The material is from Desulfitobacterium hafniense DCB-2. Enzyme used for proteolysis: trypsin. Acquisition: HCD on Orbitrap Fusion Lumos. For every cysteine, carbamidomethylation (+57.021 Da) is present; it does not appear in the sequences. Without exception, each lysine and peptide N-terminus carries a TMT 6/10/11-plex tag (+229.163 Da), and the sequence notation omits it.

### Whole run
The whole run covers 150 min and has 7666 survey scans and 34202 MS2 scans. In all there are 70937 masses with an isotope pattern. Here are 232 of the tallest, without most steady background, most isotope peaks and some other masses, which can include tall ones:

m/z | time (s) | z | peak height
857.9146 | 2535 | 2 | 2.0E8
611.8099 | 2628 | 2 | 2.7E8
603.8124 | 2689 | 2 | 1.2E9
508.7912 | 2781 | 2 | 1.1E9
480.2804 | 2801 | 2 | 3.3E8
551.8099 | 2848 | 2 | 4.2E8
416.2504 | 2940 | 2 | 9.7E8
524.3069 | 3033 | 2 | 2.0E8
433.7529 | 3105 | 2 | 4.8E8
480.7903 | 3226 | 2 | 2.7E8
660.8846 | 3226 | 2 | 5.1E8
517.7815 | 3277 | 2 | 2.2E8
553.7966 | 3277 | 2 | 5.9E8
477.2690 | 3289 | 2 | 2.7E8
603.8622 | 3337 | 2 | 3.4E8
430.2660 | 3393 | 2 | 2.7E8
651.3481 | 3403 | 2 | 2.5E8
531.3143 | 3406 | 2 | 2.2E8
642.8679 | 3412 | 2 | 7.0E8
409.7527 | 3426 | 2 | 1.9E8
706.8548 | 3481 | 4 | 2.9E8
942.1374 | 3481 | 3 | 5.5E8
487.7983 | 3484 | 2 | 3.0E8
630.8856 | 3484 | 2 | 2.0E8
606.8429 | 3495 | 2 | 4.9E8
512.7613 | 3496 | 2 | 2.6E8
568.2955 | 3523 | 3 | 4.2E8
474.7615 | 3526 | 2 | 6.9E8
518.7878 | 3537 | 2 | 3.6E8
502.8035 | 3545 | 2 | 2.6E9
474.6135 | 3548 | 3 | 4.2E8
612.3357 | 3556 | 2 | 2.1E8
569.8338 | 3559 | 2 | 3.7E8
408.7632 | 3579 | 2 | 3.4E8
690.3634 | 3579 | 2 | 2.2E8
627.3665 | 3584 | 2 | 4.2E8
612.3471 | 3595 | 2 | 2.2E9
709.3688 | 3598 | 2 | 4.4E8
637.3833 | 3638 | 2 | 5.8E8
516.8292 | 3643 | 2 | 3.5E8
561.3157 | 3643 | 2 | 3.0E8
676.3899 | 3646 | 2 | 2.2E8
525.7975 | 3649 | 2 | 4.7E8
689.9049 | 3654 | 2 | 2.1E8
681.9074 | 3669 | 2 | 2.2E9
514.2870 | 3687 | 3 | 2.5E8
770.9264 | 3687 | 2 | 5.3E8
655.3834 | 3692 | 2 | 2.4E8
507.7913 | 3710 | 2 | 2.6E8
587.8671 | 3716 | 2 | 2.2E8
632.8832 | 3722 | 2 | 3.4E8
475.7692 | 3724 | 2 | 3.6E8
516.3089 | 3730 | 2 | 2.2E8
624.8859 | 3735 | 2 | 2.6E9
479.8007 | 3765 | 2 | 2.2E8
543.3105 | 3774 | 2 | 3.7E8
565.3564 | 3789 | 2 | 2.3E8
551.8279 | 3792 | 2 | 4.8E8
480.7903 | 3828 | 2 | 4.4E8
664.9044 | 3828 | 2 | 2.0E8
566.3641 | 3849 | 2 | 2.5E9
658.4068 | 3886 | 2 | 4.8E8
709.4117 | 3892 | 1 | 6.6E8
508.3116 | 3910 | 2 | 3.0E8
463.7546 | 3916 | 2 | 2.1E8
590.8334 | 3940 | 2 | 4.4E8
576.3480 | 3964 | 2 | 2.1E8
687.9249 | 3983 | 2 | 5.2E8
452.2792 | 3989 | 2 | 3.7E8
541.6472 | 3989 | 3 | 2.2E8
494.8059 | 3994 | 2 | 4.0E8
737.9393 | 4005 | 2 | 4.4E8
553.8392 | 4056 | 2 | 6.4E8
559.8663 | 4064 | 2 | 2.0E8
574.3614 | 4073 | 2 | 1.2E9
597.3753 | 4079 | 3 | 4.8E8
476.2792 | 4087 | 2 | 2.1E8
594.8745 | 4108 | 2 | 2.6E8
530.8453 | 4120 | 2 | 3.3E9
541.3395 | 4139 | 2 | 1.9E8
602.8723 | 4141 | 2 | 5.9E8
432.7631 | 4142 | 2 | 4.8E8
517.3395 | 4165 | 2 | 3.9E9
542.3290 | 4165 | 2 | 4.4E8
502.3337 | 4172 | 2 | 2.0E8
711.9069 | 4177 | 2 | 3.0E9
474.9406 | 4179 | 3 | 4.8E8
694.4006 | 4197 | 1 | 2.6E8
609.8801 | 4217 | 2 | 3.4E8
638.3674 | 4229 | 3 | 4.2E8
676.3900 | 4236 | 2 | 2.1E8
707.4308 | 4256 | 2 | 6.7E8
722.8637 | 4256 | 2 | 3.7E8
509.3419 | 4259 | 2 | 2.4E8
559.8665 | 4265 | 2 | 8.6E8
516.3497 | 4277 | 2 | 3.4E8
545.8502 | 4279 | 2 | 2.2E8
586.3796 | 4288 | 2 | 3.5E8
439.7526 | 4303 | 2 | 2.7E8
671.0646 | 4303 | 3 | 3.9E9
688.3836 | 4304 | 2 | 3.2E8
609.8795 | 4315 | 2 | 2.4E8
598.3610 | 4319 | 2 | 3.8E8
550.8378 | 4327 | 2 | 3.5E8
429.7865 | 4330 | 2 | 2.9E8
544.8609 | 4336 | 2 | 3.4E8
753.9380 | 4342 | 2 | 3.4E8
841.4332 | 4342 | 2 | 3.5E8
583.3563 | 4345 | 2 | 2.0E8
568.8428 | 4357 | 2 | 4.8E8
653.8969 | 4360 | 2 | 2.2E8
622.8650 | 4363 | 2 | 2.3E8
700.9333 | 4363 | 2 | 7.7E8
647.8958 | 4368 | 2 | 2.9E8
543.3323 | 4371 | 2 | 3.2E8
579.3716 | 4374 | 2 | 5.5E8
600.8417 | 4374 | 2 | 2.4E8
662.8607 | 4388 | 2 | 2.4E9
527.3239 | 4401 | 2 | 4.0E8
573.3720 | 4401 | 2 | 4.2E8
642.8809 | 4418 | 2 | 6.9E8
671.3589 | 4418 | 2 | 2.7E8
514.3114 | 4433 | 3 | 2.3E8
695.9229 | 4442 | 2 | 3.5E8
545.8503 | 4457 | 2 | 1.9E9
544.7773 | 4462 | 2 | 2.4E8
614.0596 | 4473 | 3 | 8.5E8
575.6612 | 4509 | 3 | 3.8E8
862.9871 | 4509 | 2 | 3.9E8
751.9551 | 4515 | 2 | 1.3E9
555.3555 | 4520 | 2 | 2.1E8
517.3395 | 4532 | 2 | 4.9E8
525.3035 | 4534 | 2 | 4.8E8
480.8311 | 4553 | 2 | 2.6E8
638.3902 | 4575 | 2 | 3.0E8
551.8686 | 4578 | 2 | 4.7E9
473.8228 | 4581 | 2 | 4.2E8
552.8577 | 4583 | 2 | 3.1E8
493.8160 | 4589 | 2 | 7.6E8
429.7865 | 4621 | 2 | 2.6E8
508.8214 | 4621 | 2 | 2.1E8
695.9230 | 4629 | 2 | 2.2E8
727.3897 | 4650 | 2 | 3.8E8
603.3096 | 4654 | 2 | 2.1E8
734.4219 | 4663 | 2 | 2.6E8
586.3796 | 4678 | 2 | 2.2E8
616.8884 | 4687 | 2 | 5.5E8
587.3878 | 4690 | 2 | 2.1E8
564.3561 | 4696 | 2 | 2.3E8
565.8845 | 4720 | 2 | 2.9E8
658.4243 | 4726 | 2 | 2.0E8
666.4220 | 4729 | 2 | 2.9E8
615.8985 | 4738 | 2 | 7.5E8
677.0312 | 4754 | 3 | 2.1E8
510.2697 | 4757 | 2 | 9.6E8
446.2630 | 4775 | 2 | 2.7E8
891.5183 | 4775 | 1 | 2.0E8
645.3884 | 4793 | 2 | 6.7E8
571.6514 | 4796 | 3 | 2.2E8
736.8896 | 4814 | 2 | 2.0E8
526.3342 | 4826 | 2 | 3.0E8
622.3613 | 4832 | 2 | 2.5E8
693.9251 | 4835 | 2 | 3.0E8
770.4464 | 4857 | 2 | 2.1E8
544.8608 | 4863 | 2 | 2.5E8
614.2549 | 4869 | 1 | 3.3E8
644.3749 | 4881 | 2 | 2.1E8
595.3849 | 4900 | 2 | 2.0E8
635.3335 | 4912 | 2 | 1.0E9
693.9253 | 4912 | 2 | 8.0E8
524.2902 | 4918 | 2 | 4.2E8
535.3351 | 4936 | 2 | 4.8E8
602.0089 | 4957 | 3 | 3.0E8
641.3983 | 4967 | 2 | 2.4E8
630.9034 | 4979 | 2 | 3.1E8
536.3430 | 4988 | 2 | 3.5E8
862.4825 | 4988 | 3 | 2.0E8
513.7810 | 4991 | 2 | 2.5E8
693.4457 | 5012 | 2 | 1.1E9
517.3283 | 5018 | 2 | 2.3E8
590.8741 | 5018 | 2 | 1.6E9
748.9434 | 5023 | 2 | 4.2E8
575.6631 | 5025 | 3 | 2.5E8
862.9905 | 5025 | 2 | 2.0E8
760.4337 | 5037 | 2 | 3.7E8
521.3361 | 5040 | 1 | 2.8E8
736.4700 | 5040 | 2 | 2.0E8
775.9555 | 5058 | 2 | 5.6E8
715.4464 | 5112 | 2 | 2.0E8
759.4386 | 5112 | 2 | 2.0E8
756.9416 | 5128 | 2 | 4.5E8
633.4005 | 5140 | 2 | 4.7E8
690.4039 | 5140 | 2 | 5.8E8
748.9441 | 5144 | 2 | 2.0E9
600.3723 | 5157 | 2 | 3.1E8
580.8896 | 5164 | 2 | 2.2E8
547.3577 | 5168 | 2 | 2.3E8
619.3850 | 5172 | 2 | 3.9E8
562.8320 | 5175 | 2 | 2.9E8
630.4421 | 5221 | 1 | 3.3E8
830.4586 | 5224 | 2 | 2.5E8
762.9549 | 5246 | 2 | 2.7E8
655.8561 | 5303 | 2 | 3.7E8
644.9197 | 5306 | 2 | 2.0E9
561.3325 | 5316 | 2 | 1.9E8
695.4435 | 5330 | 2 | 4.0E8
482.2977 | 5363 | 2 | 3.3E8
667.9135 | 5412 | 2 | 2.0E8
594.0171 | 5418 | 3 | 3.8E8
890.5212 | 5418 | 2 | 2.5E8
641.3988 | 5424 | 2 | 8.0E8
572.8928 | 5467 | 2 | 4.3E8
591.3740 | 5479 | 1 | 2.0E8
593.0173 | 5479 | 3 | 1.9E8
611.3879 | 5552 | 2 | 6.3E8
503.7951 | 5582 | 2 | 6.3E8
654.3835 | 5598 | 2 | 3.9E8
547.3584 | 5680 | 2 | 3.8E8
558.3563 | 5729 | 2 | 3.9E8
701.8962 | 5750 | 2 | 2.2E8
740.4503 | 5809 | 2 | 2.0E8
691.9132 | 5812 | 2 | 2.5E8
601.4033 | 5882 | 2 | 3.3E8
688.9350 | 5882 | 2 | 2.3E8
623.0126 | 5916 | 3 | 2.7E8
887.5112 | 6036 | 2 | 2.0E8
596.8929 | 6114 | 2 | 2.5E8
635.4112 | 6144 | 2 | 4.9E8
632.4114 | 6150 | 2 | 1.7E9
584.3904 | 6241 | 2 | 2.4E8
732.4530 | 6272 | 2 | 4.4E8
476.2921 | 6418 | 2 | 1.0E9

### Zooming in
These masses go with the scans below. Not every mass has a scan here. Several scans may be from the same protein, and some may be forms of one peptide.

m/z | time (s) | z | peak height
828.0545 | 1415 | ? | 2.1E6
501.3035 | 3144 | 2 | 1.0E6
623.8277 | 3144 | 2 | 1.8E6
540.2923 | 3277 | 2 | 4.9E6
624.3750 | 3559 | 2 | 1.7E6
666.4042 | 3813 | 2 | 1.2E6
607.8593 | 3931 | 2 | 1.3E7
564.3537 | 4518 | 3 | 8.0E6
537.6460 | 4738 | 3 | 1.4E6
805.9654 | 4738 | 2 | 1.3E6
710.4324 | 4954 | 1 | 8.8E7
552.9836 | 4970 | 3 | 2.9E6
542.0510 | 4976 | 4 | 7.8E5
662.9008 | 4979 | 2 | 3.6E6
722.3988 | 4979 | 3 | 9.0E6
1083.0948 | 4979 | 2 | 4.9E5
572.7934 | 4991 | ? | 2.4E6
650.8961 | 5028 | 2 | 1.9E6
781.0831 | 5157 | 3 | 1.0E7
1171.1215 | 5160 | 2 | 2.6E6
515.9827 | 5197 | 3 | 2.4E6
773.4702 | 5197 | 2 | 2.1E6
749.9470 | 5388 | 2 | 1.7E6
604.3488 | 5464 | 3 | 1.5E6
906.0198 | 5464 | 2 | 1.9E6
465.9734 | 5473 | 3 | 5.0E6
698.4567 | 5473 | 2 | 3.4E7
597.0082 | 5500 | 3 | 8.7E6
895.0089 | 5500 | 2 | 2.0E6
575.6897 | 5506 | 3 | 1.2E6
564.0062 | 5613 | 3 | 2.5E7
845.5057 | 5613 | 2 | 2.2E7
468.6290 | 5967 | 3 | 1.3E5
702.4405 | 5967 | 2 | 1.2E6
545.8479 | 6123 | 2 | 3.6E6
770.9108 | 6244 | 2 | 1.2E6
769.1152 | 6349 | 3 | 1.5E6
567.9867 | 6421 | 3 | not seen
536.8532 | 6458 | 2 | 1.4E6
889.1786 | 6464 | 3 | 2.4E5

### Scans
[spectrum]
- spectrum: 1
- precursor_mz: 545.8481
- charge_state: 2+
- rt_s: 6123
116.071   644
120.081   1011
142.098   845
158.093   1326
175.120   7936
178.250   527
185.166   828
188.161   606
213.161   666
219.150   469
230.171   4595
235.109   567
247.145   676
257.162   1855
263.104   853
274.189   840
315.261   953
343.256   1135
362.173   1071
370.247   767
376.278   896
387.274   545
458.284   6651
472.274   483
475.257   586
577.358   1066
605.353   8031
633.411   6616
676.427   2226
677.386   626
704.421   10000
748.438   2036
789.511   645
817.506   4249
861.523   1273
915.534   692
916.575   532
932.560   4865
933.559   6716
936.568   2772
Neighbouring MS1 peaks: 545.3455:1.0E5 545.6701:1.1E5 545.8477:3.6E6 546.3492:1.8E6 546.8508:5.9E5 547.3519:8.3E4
Peak annotations: y1 = 175.120; y2 = 274.189; y3 = 387.274; y5 = 633.411; y6 = 748.438; b1 = 343.256; b2 = 458.284; b3 = 605.353; b4 = 704.421; b5 = 817.506; b6 = 916.575; y1-NH3 = 158.093; y2-NH3 = 257.162; y3-NH3 = 370.247; a1 = 315.261; a3 = 577.358; a4 = 676.427; a5 = 789.511; int VI-CO = 185.166; int VI = 213.161; int FV-CO = 219.150; int DF-CO = 235.109; int FV = 247.145; int DF = 263.104; int DFV = 362.173; int DFVI = 475.257; immonium F = 120.081; cleaved tag = 230.171
Peptide matches:
1. LDFVIVR	confident
Protein: Diacylglycerol kinase catalytic region (Dhaf_2392, B8FTI7)

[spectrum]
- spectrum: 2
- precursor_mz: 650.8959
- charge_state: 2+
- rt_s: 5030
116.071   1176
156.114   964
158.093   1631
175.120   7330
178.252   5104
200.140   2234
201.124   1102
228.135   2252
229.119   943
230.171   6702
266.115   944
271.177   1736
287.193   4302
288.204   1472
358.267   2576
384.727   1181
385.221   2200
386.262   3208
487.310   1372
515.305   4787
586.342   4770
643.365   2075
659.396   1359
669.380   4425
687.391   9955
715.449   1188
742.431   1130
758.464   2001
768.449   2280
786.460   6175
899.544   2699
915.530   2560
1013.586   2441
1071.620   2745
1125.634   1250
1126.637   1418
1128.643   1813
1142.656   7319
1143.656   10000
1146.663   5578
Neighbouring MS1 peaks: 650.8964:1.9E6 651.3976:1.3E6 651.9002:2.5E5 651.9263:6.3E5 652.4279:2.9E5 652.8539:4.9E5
Peak annotations: y1 = 175.120; y2 = 288.204; y6 = 715.449; y8 = 915.530; b1 = 287.193; b2 = 386.262; b3 = 515.305; b4 = 586.342; b5 = 687.391; b6 = 786.460; b7 = 899.544; b8 = 1013.586; y1-NH3 = 158.093; y2-NH3 = 271.177; y3-NH3 = 385.221; b5-H2O = 669.380; b6-H2O = 768.449; a2 = 358.267; a3 = 487.310; a5 = 659.396; a6 = 758.464; int IN-CO = 200.140; int TV = 201.124; int IN = 228.135; int VE = 229.119; cleaved tag = 230.171
Peptide matches:
1. GVEATVINLR	confident
Protein: 1-deoxy-D-xylulose-5-phosphate synthase (dxs, B8FQ45)

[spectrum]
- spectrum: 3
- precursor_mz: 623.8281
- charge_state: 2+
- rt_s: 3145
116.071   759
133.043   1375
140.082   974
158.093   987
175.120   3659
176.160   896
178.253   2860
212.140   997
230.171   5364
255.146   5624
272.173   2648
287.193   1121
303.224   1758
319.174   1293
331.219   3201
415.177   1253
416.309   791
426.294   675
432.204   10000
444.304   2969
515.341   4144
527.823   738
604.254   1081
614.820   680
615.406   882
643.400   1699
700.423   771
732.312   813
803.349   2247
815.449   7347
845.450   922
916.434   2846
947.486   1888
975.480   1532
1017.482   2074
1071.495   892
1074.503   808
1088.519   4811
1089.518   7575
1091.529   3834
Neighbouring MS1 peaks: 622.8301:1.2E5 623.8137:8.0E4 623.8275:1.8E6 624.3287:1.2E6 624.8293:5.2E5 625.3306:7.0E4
Peak annotations: y1 = 175.120; y2 = 272.173; y3 = 432.204; y5 = 604.254; y6 = 732.312; y7 = 803.349; y8 = 916.434; b1 = 331.219; b2 = 444.304; b3 = 515.341; b4 = 643.400; b5 = 700.423; b6 = 815.449; b7 = 975.480; y1-NH3 = 158.093; y2-NH3 = 255.146; y3-NH3 = 415.177; b2-H2O = 426.294; a1 = 303.224; a2 = 416.309; a4 = 615.406; a7 = 947.486; prec-H2O 2+ = 614.820; immonium C(cam) = 133.043; cleaved tag = 230.171
Peptide matches:
1. TLAQGDCPR	confident
Protein: SAM-dependent methyltransferase (Dhaf_2731, B8FWE5)

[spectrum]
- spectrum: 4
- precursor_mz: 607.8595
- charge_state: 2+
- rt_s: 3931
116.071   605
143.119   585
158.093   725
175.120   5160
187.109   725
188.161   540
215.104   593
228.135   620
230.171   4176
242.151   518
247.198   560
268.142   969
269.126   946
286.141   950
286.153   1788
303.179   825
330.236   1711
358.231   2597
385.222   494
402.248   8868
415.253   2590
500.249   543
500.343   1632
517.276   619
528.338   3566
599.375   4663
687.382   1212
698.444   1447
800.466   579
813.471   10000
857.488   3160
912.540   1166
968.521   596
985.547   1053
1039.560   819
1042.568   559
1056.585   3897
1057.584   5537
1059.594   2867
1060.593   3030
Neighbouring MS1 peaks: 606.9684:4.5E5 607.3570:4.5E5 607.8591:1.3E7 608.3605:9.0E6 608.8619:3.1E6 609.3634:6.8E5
Peak annotations: y1 = 175.120; y2 = 303.179; y3 = 402.248; y4 = 517.276; y6 = 687.382; y7 = 800.466; y8 = 857.488; b1 = 358.231; b2 = 415.253; b3 = 528.338; b4 = 599.375; b5 = 698.444; b6 = 813.471; b7 = 912.540; y1-NH3 = 158.093; y2-NH3 = 286.153; y3-NH3 = 385.222; y4-NH3 = 500.249; a1 = 330.236; a3 = 500.343; int VD-CO = 187.109; int VD = 215.104; int VQ = 228.135; int GIA = 242.151; int AVD = 286.141; cleaved tag = 230.171
Peptide matches:
1. QGIAVDVQR	confident
Protein: DNA polymerase I (polA, B8FU82)

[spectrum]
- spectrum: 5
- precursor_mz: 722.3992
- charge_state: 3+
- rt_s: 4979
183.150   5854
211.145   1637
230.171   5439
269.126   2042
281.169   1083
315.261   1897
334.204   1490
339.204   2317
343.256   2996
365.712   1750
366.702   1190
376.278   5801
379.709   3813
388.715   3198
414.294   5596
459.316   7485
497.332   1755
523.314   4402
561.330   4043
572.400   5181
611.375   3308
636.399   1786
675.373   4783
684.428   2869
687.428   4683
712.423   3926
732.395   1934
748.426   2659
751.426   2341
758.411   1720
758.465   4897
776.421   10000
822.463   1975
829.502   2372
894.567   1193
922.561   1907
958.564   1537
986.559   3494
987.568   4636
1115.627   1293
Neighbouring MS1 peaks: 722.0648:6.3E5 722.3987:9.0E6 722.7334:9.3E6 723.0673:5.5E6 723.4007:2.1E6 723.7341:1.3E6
Peak annotations: y1 = 376.278; y2 = 523.314; y3 = 636.399; y4 = 751.426; y5 = 822.463; b1 = 343.256; b2 = 414.294; b3 = 561.330; b4 = 675.373; b5 = 776.421; b7 = 986.559; y2-CH4SO = 459.316; y3-CH4SO = 572.400; y4-CH4SO = 687.428; y5-CH4SO = 758.465; y6-CH4SO = 829.502; y8-CH4SO = 987.568; y9-CH4SO = 1115.627; b3-CH4SO = 497.332; b4-CH4SO = 611.375; b5-CH4SO = 712.423; b5-H2O = 758.411; b7-CH4SO = 922.561; a1 = 315.261; a5 = 748.426; a7 = 958.564; int PIQ = 339.204; cleaved tag = 230.171
Peptide matches:
1. IAM[+15.9949]NTPIQGTAADIM[+15.9949]K	confident
Protein: DNA polymerase I (polA, B8FU82)

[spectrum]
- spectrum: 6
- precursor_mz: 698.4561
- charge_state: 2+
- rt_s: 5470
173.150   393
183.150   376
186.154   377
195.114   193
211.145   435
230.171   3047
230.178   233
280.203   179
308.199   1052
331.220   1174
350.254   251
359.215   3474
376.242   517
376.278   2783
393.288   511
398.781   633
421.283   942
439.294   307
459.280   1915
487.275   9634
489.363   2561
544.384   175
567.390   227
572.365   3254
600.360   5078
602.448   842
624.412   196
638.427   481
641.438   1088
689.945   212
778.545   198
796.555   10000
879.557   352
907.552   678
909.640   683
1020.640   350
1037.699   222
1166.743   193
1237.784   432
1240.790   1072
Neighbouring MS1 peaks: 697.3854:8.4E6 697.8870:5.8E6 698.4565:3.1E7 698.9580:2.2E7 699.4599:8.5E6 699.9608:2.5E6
Peak annotations: y1 = 376.278; y2 = 489.363; y3 = 602.448; y4 2+ = 350.254; y5 = 796.555; y5 2+ = 398.781; y6 = 909.640; y7 = 1037.699; b1 = 359.215; b2 = 487.275; b3 = 600.360; b6 = 907.552; b7 = 1020.640; a1 = 331.220; a2 = 459.280; a3 = 572.365; a6 = 879.557; prec-NH3 2+ = 689.945; int LP-CO = 183.150; int PP = 195.114; int LP = 211.145; int LPP = 308.199; int LPPI = 421.283; cleaved tag = 230.171
Peptide matches:
1. EQLPPIIK	confident
Protein: Sulfite reductase, dissimilatory-type beta subunit (Dhaf_0253, B8G0Q2)

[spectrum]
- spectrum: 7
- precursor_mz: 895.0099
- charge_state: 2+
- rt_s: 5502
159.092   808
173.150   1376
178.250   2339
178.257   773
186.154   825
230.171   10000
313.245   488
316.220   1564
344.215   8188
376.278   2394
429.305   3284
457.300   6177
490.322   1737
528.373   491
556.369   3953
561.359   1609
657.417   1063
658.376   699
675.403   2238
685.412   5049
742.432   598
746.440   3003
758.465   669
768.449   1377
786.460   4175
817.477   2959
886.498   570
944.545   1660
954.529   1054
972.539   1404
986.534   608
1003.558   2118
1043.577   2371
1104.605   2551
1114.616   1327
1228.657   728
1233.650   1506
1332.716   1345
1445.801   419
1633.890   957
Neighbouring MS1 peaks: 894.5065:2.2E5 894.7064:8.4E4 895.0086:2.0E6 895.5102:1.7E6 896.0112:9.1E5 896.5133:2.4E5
Peak annotations: y1 = 376.278; y2 = 490.322; y3 = 561.359; y4 = 675.403; y5 = 746.440; y6 = 817.477; y7 = 1003.558; y8 = 1104.605; y9 = 1233.650; y10 = 1332.716; y11 = 1445.801; b1 = 344.215; b2 = 457.300; b3 = 556.369; b4 = 685.412; b5 = 786.460; b6 = 972.539; b7 = 1043.577; b8 = 1114.616; b9 = 1228.657; y4-NH3 = 658.376; y7-NH3 = 986.534; b5-H2O = 768.449; b6-H2O = 954.529; a1 = 316.220; a2 = 429.305; a3 = 528.373; a4 = 657.417; a5 = 758.465; a6 = 944.545; prec-NH3 2+ = 886.498; immonium W = 159.092; cleaved tag = 230.171
Peptide matches:
1. NIVETWAANANK	confident
Protein: Sulfite reductase, dissimilatory-type beta subunit (Dhaf_0253, B8G0Q2)

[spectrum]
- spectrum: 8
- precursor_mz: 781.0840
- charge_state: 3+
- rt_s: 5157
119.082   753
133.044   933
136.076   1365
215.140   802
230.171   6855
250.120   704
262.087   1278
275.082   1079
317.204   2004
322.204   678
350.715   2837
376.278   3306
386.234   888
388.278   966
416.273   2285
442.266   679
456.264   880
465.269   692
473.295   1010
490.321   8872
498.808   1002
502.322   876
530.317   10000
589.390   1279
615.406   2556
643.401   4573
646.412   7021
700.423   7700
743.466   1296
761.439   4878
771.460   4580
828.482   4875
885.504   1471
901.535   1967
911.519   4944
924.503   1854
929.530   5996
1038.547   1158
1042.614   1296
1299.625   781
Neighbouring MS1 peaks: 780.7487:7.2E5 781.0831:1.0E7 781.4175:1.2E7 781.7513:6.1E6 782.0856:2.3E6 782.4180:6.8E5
Peak annotations: y1 = 376.278; y2 = 490.321; y3 = 589.390; y4 = 646.412; y5 = 761.439; y6 = 924.503; y7 = 1038.547; y9 = 1299.625; b1 = 317.204; b2 = 416.273; b3 = 530.317; b4 = 643.401; b5 = 700.423; b6 = 771.460; b7 = 828.482; b8 = 929.530; b9 = 1042.614; y2-NH3 = 473.295; b8-H2O = 911.519; a2 = 388.278; a3 = 502.322; a4 = 615.406; a6 = 743.466; a8 = 901.535; int TI = 215.140; int TC = 262.087; int CN = 275.082; immonium C(cam) = 133.044; immonium Y = 136.076; cleaved tag = 230.171
Peptide matches:
1. SVNIGAGTITCNYDGVNK	confident
Protein: Bifunctional protein GlmU (glmU, B8FY55)

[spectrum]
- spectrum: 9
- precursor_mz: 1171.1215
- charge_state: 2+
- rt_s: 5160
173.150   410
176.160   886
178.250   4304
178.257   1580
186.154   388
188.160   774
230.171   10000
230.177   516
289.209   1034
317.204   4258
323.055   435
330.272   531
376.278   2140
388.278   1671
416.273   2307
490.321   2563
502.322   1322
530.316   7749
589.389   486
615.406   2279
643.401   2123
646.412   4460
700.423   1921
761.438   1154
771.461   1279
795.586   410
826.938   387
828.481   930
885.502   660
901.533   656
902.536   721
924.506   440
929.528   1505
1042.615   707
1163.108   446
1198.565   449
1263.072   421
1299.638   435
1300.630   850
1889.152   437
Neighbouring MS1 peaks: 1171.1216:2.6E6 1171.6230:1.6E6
The same neutral mass as scan 8, at another charge and at about the same time. The peaks in common include that scan's b9, y1, y2, y3, y4, y5, y6 and y9.
Peak annotations: y1 = 376.278; y2 = 490.321; y3 = 589.389; y4 = 646.412; y5 = 761.438; y6 = 924.506; y9 = 1299.638; b1 = 317.204; b2 = 416.273; b3 = 530.316; b4 = 643.401; b5 = 700.423; b6 = 771.461; b7 = 828.481; b8 = 929.528; b9 = 1042.615; a1 = 289.209; a2 = 388.278; a3 = 502.322; a4 = 615.406; a8 = 901.533; cleaved tag = 230.171; a8 13C = 902.536
Peptide matches:
1. SVNIGAGTITCNYDGVNK	confident
Protein: Bifunctional protein GlmU (glmU, B8FY55)

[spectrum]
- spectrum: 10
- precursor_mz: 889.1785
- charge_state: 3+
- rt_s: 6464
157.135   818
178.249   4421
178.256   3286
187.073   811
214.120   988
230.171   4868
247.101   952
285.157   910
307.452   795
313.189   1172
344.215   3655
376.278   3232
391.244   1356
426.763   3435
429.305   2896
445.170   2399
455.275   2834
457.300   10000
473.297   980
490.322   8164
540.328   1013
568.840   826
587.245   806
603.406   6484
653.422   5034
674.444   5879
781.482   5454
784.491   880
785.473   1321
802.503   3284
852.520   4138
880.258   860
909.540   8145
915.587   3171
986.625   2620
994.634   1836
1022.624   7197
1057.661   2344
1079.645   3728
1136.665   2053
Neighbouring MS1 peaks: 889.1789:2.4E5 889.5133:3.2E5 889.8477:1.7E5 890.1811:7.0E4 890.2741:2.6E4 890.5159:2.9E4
Peak annotations: y1 = 376.278; y2 = 490.322; y3 = 603.406; y4 = 674.444; y5 = 802.503; y6 = 915.587; y7 = 986.625; y8 = 1057.661; b1 = 344.215; b2 = 457.300; b4 = 653.422; b5 = 781.482; b6 = 852.520; b7 = 909.540; b8 = 1022.624; b9 = 1079.645; b10 = 1136.665; y2-NH3 = 473.297; y5-NH3 = 785.473; a2 = 429.305; a8 = 994.634; int AD = 187.073; int AAA = 214.120; int GLGG = 285.157; int ALQ = 313.189; cleaved tag = 230.171
Peptide matches:
1. NIPVQAGLGGGSADAAAALQALNK	confident
Protein: 4-diphosphocytidyl-2-C-methyl-D-erythritol kinase (ispE, B8FY51)

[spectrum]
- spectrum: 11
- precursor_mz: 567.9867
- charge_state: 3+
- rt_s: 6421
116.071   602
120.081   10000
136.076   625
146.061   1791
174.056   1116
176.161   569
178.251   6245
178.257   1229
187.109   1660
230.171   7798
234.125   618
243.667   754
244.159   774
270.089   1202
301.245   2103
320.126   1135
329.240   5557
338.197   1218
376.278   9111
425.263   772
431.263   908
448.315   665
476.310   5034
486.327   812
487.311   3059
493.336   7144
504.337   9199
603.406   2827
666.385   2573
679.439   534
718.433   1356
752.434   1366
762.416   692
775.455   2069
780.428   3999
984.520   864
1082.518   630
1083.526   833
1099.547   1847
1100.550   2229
Peak annotations: y1 = 376.278; y2 = 504.337; y3 = 603.406; y4 = 718.433; y5 = 775.455; b1 = 329.240; b2 = 476.310; b3 = 666.385; b4 = 780.428; b6 = 984.520; b7 = 1099.547; y2-H2O = 486.327; y2-NH3 = 487.311; y2-NH3 2+ = 244.159; b4-H2O = 762.416; b7-NH3 = 1082.518; a1 = 301.245; a2 = 448.315; a4 = 752.434; int FGD = 320.126; immonium F = 120.081; cleaved tag = 230.171; b7-NH3 13C = 1083.526; b7 13C = 1100.550
Peptide matches:
1. VFW[+3.9949]NFGDVQK	fairly confident
Protein: Cell shape-determining protein MreC (Dhaf_4350, B8FVF3)

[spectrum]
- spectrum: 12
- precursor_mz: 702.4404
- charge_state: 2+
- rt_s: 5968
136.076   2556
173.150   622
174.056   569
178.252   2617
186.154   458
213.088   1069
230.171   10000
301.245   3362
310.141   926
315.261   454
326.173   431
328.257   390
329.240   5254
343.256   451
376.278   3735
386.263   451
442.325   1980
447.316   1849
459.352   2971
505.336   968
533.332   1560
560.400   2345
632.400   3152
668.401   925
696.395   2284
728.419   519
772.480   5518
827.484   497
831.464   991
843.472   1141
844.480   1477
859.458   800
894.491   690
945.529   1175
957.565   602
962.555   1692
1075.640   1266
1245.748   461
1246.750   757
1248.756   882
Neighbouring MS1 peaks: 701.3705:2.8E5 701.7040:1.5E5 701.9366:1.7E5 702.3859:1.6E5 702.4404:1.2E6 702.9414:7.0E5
Peak annotations: y1 = 376.278; y2 = 447.316; y3 = 560.400; y5 = 772.480; y6 = 962.555; y7 = 1075.640; b1 = 329.240; b2 = 442.325; b3 = 632.400; b5 = 844.480; b6 = 957.565; y6-NH3 = 945.529; a1 = 301.245; int PD = 213.088; int PDI = 326.173; cleaved tag = 230.171
Peptide matches:
1. VIW[+3.9949]PDIAK	fairly confident
Protein: Uroporphyrinogen decarboxylase (URO-D) domain-containing protein (Dhaf_1897, B8FQP8)

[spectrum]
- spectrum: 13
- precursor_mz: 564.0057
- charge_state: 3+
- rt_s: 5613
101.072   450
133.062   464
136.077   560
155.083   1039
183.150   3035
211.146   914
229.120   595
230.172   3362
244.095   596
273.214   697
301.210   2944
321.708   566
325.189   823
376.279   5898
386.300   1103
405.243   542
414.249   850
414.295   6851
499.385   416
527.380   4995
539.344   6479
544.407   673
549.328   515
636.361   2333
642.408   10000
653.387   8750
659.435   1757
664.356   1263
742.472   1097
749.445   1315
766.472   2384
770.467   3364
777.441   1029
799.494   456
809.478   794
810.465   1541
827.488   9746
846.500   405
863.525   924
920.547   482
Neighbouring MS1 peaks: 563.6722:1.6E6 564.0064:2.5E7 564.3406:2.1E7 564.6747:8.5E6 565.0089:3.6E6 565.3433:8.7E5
Peak annotations: y1 = 376.279; y2 = 539.344; y3 = 653.387; y4 = 766.472; y5 = 863.525; y6 = 920.547; b1 = 301.210; b2 = 414.295; b3 = 527.380; b4 = 642.408; b5 = 770.467; b6 = 827.488; y3-NH3 = 636.361; y4-NH3 = 749.445; y5-NH3 = 846.500; b6-H2O = 809.478; b6-NH3 = 810.465; a1 = 273.214; a2 = 386.300; a3 = 499.385; a5 = 742.472; a6 = 799.494; int GP = 155.083; int PL-CO = 183.150; int PL = 211.146; int LD = 229.120; int DQ = 244.095; int PLN = 325.189; immonium Q = 101.072; immonium Y = 136.077; cleaved tag = 230.172
Peptide matches:
1. AILDQGPLNYK	confident
Protein: Sulfite reductase, dissimilatory-type beta subunit (Dhaf_0253, B8G0Q2)

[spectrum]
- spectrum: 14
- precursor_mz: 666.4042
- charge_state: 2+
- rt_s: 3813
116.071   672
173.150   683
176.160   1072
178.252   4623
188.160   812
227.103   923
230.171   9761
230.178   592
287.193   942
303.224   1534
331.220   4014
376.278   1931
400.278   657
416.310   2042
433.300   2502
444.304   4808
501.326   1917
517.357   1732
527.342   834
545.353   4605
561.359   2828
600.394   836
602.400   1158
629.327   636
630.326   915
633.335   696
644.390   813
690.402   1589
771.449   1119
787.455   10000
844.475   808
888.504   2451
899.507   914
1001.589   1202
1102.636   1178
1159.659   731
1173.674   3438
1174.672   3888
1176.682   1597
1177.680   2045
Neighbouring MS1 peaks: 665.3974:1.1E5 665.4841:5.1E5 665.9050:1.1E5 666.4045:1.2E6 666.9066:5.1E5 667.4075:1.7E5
Peak annotations: y1 = 376.278; y2 = 433.300; y3 = 561.359; y4 = 690.402; y5 = 787.455; y6 = 888.504; y7 = 1001.589; b1 = 331.220; b2 = 444.304; b3 = 545.353; b5 = 771.449; b6 = 899.507; b3-H2O = 527.342; a1 = 303.224; a2 = 416.310; a3 = 517.357; int PE = 227.103; cleaved tag = 230.171
Peptide matches:
1. TLTPEQGK	confident
Protein: Replication restart protein PriA (priA, B8FS82)

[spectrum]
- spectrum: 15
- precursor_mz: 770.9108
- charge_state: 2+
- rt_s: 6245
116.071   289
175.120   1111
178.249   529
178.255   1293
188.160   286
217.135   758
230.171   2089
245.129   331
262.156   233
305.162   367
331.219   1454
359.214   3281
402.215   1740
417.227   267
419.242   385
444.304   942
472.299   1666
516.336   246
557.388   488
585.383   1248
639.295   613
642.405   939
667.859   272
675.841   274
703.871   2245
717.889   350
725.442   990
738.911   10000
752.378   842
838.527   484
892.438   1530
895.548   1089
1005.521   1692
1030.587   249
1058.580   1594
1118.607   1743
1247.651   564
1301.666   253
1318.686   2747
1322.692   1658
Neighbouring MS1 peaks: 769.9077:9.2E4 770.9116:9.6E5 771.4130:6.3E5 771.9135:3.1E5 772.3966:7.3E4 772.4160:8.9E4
Peak annotations: y1 = 175.120; y3 = 419.242; y5 = 639.295; y6 = 752.378; b1 = 359.214; b2 = 472.299; b3 = 585.383; b4 = 642.405; y2-NH3 = 305.162; y3-NH3 = 402.215; y8-CH4SO = 892.438; y9-CH4SO = 1005.521; y10-CH4SO = 1118.607; b5-CH4SO = 725.442; b6-CH4SO = 838.527; b7-CH4SO = 895.548; b8-CH4SO = 1058.580; a1 = 331.219; a2 = 444.304; a3 = 557.388; prec-CH4SO 2+ = 738.911; cleaved tag = 230.171
Peptide matches:
1. ELLGM[+15.9949]LGM[+31.9898]PFR	fairly confident
Protein: Large ribosomal subunit protein uL5 (rplE, B8G1X8)

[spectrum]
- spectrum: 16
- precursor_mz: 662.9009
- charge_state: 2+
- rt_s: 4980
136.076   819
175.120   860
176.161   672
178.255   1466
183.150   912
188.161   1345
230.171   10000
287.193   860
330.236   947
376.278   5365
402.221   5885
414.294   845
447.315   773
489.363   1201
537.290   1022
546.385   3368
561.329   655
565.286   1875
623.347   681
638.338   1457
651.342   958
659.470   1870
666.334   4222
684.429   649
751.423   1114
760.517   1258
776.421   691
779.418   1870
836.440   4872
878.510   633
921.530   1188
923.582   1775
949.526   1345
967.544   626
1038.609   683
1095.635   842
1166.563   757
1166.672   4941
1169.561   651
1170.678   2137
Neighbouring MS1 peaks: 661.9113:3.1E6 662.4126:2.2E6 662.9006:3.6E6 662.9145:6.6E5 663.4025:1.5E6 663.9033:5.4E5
Peak annotations: y1 = 376.278; y2 = 489.363; y3 = 546.385; y4 = 659.470; y4 2+ = 330.236; y5 = 760.517; y6 = 923.582; y7 = 1038.609; b1 = 287.193; b2 = 402.221; b3 = 565.286; b4 = 666.334; b5 = 779.418; b6 = 836.440; b7 = 949.526; a3 = 537.290; a4 = 638.338; a5 = 751.423; a7 = 921.530; immonium Y = 136.076; cleaved tag = 230.171
Peptide matches:
1. GN[+0.9840]YTLGIK	confident
Protein: Large ribosomal subunit protein uL5 (rplE, B8G1X8)

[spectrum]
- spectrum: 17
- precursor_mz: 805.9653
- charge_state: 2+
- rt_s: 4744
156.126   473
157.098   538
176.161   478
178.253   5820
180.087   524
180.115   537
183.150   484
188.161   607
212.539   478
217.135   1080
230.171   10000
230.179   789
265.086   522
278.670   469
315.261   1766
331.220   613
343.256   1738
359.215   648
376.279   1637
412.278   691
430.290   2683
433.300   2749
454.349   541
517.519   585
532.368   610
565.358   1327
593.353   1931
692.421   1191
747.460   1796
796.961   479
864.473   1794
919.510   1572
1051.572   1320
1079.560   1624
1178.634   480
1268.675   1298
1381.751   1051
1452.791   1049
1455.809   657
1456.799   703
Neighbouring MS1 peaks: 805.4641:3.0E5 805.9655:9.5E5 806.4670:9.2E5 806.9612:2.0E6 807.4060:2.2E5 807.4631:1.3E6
Peak annotations: y1 = 376.279; y2 = 433.300; y3 = 532.368; y5 = 747.460; y7 = 919.510; y10 = 1268.675; b1 = 343.256; b2 = 430.290; b3 = 593.353; b4 = 692.421; b6 = 864.473; b8 = 1079.560; b9 = 1178.634; b2-H2O = 412.278; a1 = 315.261; a3 = 565.358; a8 = 1051.572; prec-H2O 2+ = 796.961; int VG = 157.098; cleaved tag = 230.171
Peptide matches:
1. LSYVGDSQVGK	confident
Protein: Bifunctional protein GlmU (glmU, B8FY55)

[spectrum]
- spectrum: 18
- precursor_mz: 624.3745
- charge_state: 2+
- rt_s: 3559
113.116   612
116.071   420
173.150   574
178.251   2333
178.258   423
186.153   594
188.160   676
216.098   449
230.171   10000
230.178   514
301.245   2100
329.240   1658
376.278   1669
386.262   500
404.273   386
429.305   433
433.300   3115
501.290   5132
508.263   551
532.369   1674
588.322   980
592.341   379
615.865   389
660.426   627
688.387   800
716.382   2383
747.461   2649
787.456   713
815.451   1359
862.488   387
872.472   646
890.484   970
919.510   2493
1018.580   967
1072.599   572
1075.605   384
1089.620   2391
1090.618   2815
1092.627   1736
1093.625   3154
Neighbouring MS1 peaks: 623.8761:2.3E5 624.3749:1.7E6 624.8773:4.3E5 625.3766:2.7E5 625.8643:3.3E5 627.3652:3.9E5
Compared with scan 17, the neutral mass is about 363.18 Da lighter. Recurring here: that scan's y1, y2, y3, y5 and y7. Moved by the same mass: scan 17's b4 to 329.240 (b1 here), b6 to 501.290 (b3 here), b8 to 716.382 (b5 here), b9 to 815.451 (b6 here).
Peak annotations: y1 = 376.278; y2 = 433.300; y3 = 532.369; y4 = 660.426; y5 = 747.461; y6 = 862.488; y7 = 919.510; b1 = 329.240; b2 = 386.262; b3 = 501.290; b4 = 588.322; b5 = 716.382; b6 = 815.451; b7 = 872.472; a1 = 301.245; a5 = 688.387; a6 = 787.456; prec-NH3 2+ = 615.865; int SQ = 216.098; cleaved tag = 230.171
Peptide matches:
1. VGDSQVGK	confident
Protein: Bifunctional protein GlmU (glmU, B8FY55)

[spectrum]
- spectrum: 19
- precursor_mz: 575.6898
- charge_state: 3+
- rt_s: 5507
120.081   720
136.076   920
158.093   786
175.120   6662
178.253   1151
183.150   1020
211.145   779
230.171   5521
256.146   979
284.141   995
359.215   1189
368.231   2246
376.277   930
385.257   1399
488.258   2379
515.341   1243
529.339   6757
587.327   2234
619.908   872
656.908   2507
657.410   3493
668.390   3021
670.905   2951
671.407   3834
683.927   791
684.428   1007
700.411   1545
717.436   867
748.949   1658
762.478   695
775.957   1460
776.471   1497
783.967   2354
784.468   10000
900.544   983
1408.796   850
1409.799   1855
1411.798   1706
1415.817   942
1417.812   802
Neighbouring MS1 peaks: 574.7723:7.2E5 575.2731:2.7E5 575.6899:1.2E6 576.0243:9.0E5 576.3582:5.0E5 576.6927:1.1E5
Peak annotations: y1 = 175.120; y3 = 385.257; y5 = 668.390; y9 2+ = 683.927; b1 = 359.215; b2 = 488.258; b3 = 587.327; b4 = 700.411; b5 2+ = 529.339; b7 2+ = 670.905; y1-NH3 = 158.093; y3-NH3 = 368.231; cleaved tag = 230.171; b7 2+ 13C = 671.407; y9 2+ 13C = 684.428
Peptide matches:
1. EEVLKPWPLR	confident
Protein: DNA polymerase I (polA, B8FU82)

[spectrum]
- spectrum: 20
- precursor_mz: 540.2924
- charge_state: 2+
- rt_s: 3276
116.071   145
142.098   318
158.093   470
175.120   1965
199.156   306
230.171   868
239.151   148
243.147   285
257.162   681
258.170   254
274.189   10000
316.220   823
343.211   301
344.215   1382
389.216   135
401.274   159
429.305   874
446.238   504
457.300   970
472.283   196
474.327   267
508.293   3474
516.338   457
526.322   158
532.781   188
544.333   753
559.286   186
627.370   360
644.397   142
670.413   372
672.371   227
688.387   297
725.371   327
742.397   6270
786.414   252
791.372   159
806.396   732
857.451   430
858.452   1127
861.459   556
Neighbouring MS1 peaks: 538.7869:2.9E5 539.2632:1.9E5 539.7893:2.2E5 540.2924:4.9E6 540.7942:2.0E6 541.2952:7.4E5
Peak annotations: y1 = 175.120; y2 = 274.189; y3 = 389.216; b1 = 344.215; b2 = 457.300; b3 = 544.333; b5 = 806.396; y1-NH3 = 158.093; y2-NH3 = 257.162; y5-CH4SO = 559.286; y6-CH4SO = 672.371; b3-H2O = 526.322; b4-CH4SO = 627.370; b5-CH4SO = 742.397; a1 = 316.220; a2 = 429.305; a3 = 516.338; prec-CH4SO 2+ = 508.293; cleaved tag = 230.171
Peptide matches:
1. NISM[+15.9949]DVR	confident
Protein: Uroporphyrinogen decarboxylase (URO-D) domain-containing protein (Dhaf_3885, B8FSB3)

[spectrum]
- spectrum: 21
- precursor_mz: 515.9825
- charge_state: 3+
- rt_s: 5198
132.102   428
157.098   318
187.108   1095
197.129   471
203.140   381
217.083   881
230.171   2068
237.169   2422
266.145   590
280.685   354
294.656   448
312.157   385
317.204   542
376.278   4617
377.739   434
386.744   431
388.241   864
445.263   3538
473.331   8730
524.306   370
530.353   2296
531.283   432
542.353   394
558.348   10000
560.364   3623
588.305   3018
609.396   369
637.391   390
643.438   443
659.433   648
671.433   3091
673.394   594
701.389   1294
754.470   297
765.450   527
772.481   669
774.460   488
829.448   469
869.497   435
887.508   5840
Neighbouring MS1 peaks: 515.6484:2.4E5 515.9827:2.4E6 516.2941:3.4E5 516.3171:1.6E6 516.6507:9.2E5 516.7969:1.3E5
Peak annotations: y1 = 376.278; y2 = 473.331; y2 2+ = 237.169; y3 = 560.364; y3 2+ = 280.685; y4 = 659.433; y5 = 774.460; b1 = 317.204; b2 = 388.241; b3 = 445.263; b4 = 558.348; b5 = 671.433; b6 = 772.481; b7 = 887.508; y3-H2O = 542.353; b6-H2O = 754.470; b7-H2O = 869.497; a4 = 530.353; a5 = 643.438; int VS = 187.108; int TD = 217.083; cleaved tag = 230.171
Peptide matches:
1. SAGLLTDVSPK	confident
Protein: Diacylglycerol kinase catalytic region (Dhaf_2392, B8FTI7)

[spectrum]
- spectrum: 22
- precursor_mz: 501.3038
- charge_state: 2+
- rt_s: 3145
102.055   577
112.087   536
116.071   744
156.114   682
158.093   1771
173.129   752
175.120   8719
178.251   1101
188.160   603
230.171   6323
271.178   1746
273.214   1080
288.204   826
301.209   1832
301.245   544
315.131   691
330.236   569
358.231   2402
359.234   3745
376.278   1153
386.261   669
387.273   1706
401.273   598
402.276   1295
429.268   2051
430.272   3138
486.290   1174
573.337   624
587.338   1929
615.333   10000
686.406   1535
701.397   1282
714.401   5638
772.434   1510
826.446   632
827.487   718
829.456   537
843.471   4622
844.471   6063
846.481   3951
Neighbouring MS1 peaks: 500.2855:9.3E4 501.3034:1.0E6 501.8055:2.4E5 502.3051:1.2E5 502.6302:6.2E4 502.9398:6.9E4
Peak annotations: y1 = 175.120; y2 = 288.204; y3 = 387.273; y5 = 573.337; y6 = 701.397; b1 = 301.209; b2 = 429.268; b3 = 486.290; b4 = 615.333; b5 = 714.401; b6 = 827.487; y1-NH3 = 158.093; y2-NH3 = 271.178; a1 = 273.214; a2 = 401.273; a4 = 587.338; a5 = 686.406; int QGE = 315.131; immonium E = 102.055; immonium R-NH3 = 112.087; cleaved tag = 230.171
Peptide matches:
1. AQGEVIR	confident
Protein: Bifunctional protein GlmU (glmU, B8FY55)

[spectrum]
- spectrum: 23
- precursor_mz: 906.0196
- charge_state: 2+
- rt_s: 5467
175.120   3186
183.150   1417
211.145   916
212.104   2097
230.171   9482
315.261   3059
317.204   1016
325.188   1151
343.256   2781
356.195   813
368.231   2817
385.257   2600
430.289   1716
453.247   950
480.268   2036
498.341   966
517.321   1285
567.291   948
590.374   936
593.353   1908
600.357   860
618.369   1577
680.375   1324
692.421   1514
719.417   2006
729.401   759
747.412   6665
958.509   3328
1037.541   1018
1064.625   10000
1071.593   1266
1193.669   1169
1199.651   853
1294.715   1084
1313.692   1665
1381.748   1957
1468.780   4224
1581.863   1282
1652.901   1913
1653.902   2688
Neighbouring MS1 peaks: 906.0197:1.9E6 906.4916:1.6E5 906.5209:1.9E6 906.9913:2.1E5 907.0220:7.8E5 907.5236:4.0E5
Peak annotations: y1 = 175.120; y3 = 385.257; y4 = 498.341; y9 = 1064.625; y10 = 1193.669; y11 = 1294.715; y12 = 1381.748; y13 = 1468.780; b1 = 343.256; b2 = 430.289; b3 = 517.321; b4 = 618.369; b5 = 747.412; b7 = 958.509; b8 = 1071.593; b9 = 1199.651; b10 = 1313.692; y3-NH3 = 368.231; b4-H2O = 600.357; b5-H2O = 729.401; a1 = 315.261; a4 = 590.374; a5 = 719.417; int IP-CO = 183.150; int IP = 211.145; int PN = 212.104; int PNL = 325.188; int NLQ = 356.195; int PNLQ = 453.247; int PNLQN = 567.291; int PNLQNI = 680.375; cleaved tag = 230.171
Peptide matches:
1. LSSTEPNLQNIPIR	confident
Protein: DNA polymerase I (polA, B8FU82)

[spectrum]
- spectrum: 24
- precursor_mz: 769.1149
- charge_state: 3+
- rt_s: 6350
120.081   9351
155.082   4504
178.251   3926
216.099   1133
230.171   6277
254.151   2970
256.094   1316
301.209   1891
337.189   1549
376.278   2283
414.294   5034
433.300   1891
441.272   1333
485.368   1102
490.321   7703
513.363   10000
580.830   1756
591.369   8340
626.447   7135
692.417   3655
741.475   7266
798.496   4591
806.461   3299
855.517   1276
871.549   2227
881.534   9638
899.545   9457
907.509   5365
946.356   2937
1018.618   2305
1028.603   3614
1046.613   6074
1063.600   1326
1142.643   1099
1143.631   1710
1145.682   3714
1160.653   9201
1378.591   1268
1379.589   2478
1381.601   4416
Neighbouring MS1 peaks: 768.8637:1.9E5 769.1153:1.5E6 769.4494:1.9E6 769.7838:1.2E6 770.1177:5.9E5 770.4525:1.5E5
Peak annotations: y1 = 376.278; y2 = 433.300; y3 = 490.321; y4 = 591.369; y5 = 692.417; y6 = 806.461; y7 = 907.509; y9 = 1063.600; y10 = 1160.653; y10 2+ = 580.830; b1 = 301.209; b2 = 414.294; b3 = 513.363; b4 = 626.447; b5 = 741.475; b6 = 798.496; b7 = 899.545; b8 = 1046.613; b9 = 1145.682; y10-H2O = 1142.643; y10-NH3 = 1143.631; b7-H2O = 881.534; b8-H2O = 1028.603; a3 = 485.368; a7 = 871.549; a8 = 1018.618; int PG = 155.082; int TN = 216.099; int VPG = 254.151; int LVID = 441.272; immonium F = 120.081; cleaved tag = 230.171
Peptide matches:
1. ALVIDGTFVPGVTNTTGGK	confident
Protein: Uroporphyrinogen decarboxylase (URO-D) domain-containing protein (Dhaf_1897, B8FQP8)

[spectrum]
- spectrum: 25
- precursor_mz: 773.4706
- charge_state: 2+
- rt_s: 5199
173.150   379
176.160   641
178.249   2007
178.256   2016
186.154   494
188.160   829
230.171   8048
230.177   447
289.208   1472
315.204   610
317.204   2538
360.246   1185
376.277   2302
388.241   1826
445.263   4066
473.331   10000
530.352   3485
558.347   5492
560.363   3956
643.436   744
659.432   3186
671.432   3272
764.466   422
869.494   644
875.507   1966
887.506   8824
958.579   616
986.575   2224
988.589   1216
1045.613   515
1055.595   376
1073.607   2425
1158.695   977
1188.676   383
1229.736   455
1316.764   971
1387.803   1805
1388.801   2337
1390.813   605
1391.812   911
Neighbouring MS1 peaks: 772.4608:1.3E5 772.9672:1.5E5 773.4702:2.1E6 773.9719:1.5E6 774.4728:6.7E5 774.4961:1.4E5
Same neutral mass as scan 21, at another charge and at about the same time. The peaks in common include scan 21's b3, b4, b5, b7, y1, y2, y3 and y4.
Peak annotations: y1 = 376.277; y2 = 473.331; y3 = 560.363; y4 = 659.432; y6 = 875.507; y7 = 988.589; y9 = 1158.695; y10 = 1229.736; b1 = 317.204; b2 = 388.241; b3 = 445.263; b4 = 558.347; b5 = 671.432; b7 = 887.506; b8 = 986.575; b9 = 1073.607; b7-H2O = 869.494; b9-H2O = 1055.595; a1 = 289.208; a2 = 360.246; a4 = 530.352; a5 = 643.436; a8 = 958.579; a9 = 1045.613; prec-H2O 2+ = 764.466; cleaved tag = 230.171
Peptide matches:
1. SAGLLTDVSPK	confident
Protein: Diacylglycerol kinase catalytic region (Dhaf_2392, B8FTI7)

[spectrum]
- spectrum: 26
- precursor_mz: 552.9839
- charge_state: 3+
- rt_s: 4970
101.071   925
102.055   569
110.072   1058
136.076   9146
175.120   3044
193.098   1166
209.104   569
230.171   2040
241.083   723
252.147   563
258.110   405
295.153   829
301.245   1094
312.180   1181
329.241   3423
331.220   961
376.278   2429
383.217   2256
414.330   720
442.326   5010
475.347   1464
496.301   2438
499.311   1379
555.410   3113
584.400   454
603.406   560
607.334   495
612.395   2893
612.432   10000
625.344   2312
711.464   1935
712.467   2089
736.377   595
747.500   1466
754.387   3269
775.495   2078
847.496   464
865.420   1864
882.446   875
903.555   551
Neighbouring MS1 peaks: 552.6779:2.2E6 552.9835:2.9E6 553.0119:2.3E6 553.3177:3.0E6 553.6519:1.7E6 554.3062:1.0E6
Peak annotations: y1 = 175.120; y2 = 312.180; y3 = 383.217; y4 = 496.301; y5 = 625.344; y6 = 754.387; y7 = 882.446; b1 = 329.241; b2 = 442.326; b3 = 555.410; b4 = 612.432; b5 = 775.495; b6 = 903.555; y2-NH3 = 295.153; y5-H2O = 607.334; y6-H2O = 736.377; y7-NH3 = 865.420; a1 = 301.245; a2 = 414.330; a5 = 747.500; int AH = 209.104; int QE = 258.110; immonium Q = 101.071; immonium E = 102.055; immonium H = 110.072; immonium Y = 136.076; cleaved tag = 230.171
Peptide matches:
1. VILGYQEELAHR	confident
Protein: Glycogen synthase (glgA, B8G1G3)

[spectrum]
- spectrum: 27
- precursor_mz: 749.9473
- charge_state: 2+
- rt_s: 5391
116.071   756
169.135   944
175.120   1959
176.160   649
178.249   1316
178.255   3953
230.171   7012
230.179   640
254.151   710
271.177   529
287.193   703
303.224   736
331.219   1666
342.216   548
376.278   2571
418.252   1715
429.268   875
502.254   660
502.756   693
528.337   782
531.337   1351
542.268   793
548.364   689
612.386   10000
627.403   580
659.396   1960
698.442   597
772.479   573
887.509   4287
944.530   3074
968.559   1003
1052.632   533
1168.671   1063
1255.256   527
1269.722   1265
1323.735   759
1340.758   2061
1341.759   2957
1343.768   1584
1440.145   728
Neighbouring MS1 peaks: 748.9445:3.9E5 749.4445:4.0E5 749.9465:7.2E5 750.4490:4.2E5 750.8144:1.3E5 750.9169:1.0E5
Peak annotations: y1 = 175.120; y6 = 612.386; y9 = 968.559; y11 = 1168.671; b1 = 331.219; b2 = 418.252; b3 = 531.337; b4 = 659.396; b5 = 772.479; b6 = 887.509; b7 = 944.530; y2-NH3 = 271.177; y3-NH3 = 342.216; a1 = 303.224; int GPV = 254.151; cleaved tag = 230.171
Peptide matches:
1. TSLQLDGPVALR	confident
Protein: 1-deoxy-D-xylulose-5-phosphate synthase (dxs, B8FQ45)

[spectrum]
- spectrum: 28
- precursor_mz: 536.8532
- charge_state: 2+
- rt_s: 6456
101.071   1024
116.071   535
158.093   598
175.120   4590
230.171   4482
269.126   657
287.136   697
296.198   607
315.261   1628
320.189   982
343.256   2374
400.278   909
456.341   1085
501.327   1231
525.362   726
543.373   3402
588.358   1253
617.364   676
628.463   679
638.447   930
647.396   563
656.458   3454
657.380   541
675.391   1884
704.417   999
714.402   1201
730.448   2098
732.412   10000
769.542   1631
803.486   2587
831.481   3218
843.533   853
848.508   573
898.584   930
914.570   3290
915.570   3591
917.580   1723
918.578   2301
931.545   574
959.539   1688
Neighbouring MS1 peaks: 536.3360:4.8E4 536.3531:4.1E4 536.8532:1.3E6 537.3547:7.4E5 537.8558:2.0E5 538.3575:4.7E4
Peak annotations: y1 = 175.120; y5 = 617.364; y6 = 730.448; b1 = 343.256; b2 = 456.341; b3 = 543.373; b4 = 656.458; b5 = 769.542; b6 = 898.584; y1-NH3 = 158.093; y2-NH3 = 287.136; b3-H2O = 525.362; b4-H2O = 638.447; a1 = 315.261; a4 = 628.463; cleaved tag = 230.171
Peptide matches:
1. ILSLLER	confident
Protein: D-alanyl carrier protein (dltC, B8FZF2)

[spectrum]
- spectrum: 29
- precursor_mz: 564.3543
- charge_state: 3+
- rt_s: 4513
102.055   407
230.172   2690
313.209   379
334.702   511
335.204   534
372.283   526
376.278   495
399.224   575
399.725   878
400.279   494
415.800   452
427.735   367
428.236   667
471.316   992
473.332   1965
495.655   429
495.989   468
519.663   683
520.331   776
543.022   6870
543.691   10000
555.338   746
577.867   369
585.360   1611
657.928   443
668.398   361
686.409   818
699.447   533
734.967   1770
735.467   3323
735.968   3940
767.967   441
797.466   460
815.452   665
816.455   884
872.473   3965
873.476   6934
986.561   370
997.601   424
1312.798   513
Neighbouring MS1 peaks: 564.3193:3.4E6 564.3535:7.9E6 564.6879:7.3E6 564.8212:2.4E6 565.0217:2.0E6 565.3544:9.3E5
Peak annotations: y1 = 376.278; y2 = 473.332; y3 2+ = 415.800; y7 2+ = 657.928; y4-H2O 2+ = 471.316; b3-CH4SO = 555.338; b5-CH4SO = 797.466; prec-CH4SO 3+ = 543.022; immonium E = 102.055; cleaved tag = 230.172
Peptide matches:
1. M[+15.9949]LEIEKPK	tentative
2. M[+15.9949]EILEKPK	doubtful
Different peptides fit this precursor.
Protein: DNA-directed RNA polymerase subunit alpha (rpoA, B8G1Z4), if the peptide is right

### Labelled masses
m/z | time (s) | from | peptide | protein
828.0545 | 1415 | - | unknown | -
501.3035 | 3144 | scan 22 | AQGEVIR | glmU
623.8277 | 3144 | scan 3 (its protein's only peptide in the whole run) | TLAQGDCPR | SAM-dependent methyltransferase (B8FWE5) (rests on one peptide)
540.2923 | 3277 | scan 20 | NISM[+15.9949]DVR | Uroporphyrinogen decarboxylase (URO-D) domain-containing protein (B8FSB3)
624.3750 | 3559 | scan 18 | VGDSQVGK | glmU
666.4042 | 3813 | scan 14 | TLTPEQGK | priA
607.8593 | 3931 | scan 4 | QGIAVDVQR | polA
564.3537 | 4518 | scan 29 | M[+15.9949]LEIEKPK (uncertain) | rpoA, if the peptide is right
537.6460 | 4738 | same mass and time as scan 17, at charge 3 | LSYVGDSQVGK | glmU
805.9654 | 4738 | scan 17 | LSYVGDSQVGK | glmU
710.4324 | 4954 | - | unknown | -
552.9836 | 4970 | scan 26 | VILGYQEELAHR | glgA
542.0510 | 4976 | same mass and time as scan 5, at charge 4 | IAM[+15.9949]NTPIQGTAADIM[+15.9949]K | polA
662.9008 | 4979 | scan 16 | GN[+0.9840]YTLGIK | rplE
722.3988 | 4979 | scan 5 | IAM[+15.9949]NTPIQGTAADIM[+15.9949]K | polA
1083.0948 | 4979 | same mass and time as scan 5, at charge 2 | IAM[+15.9949]NTPIQGTAADIM[+15.9949]K | polA
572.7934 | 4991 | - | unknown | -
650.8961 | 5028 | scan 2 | GVEATVINLR | dxs
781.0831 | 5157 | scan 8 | SVNIGAGTITCNYDGVNK | glmU
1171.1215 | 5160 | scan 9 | SVNIGAGTITCNYDGVNK | glmU
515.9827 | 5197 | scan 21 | SAGLLTDVSPK | Diacylglycerol kinase catalytic region (B8FTI7)
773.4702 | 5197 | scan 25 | SAGLLTDVSPK | Diacylglycerol kinase catalytic region (B8FTI7)
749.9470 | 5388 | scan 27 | TSLQLDGPVALR | dxs
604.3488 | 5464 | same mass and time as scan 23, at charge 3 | LSSTEPNLQNIPIR | polA
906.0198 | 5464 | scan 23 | LSSTEPNLQNIPIR | polA
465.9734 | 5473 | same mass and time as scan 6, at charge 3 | EQLPPIIK | Sulfite reductase, dissimilatory-type beta subunit (B8G0Q2)
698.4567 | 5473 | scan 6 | EQLPPIIK | Sulfite reductase, dissimilatory-type beta subunit (B8G0Q2)
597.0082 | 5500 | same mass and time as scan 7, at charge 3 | NIVETWAANANK | Sulfite reductase, dissimilatory-type beta subunit (B8G0Q2)
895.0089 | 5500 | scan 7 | NIVETWAANANK | Sulfite reductase, dissimilatory-type beta subunit (B8G0Q2)
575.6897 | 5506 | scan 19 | EEVLKPWPLR | polA
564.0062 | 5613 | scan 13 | AILDQGPLNYK | Sulfite reductase, dissimilatory-type beta subunit (B8G0Q2)
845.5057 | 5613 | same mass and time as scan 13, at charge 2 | AILDQGPLNYK | Sulfite reductase, dissimilatory-type beta subunit (B8G0Q2)
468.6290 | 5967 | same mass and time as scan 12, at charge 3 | VIW[+3.9949]PDIAK | Uroporphyrinogen decarboxylase (URO-D) domain-containing protein (B8FQP8)
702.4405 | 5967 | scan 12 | VIW[+3.9949]PDIAK | Uroporphyrinogen decarboxylase (URO-D) domain-containing protein (B8FQP8)
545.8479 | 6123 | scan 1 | LDFVIVR | Diacylglycerol kinase catalytic region (B8FTI7)
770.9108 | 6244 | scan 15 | ELLGM[+15.9949]LGM[+31.9898]PFR | rplE
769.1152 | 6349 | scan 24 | ALVIDGTFVPGVTNTTGGK | Uroporphyrinogen decarboxylase (URO-D) domain-containing protein (B8FQP8)
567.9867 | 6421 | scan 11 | VFW[+3.9949]NFGDVQK | Cell shape-determining protein MreC (B8FVF3)
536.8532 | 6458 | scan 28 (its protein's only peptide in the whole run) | ILSLLER | dltC (rests on one peptide)
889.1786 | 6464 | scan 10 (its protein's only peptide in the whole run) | NIPVQAGLGGGSADAAAALQALNK | ispE (rests on one peptide)

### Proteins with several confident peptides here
- Scans 1, 21 and 25: 2 peptides of Diacylglycerol kinase catalytic region (Dhaf_2392, B8FTI7). These scans cover residues 139-149 and 220-226 of its 293 residues.
- Scans 2 and 27: 2 peptides of 1-deoxy-D-xylulose-5-phosphate synthase (dxs, B8FQ45). These scans cover residues 459-470 and 525-534 of its 631 residues.
- Scans 4, 5, 19 and 23: 4 peptides of DNA polymerase I (polA, B8FU82). These scans cover residues 300-309, 487-495, 610-623 and 784-799 of its 873 residues.
- Scans 6, 7 and 13: 3 peptides of Sulfite reductase, dissimilatory-type beta subunit (Dhaf_0253, B8G0Q2). These scans cover residues 2-20 and 294-305 of its 352 residues.
- Scans 8, 9, 17, 18 and 22: 4 peptides of Bifunctional protein GlmU (glmU, B8FY55). These scans cover residues 206-212 and 362-390 of its 453 residues.
- Scans 12 and 24: 2 peptides of Uroporphyrinogen decarboxylase (URO-D) domain-containing protein (Dhaf_1897, B8FQP8). These scans cover residues 74-92 and 127-134 of its 368 residues.
- Scans 15 and 16: 2 peptides of Large ribosomal subunit protein uL5 (rplE, B8G1X8). These scans cover residues 126-133 and 168-178 of its 179 residues.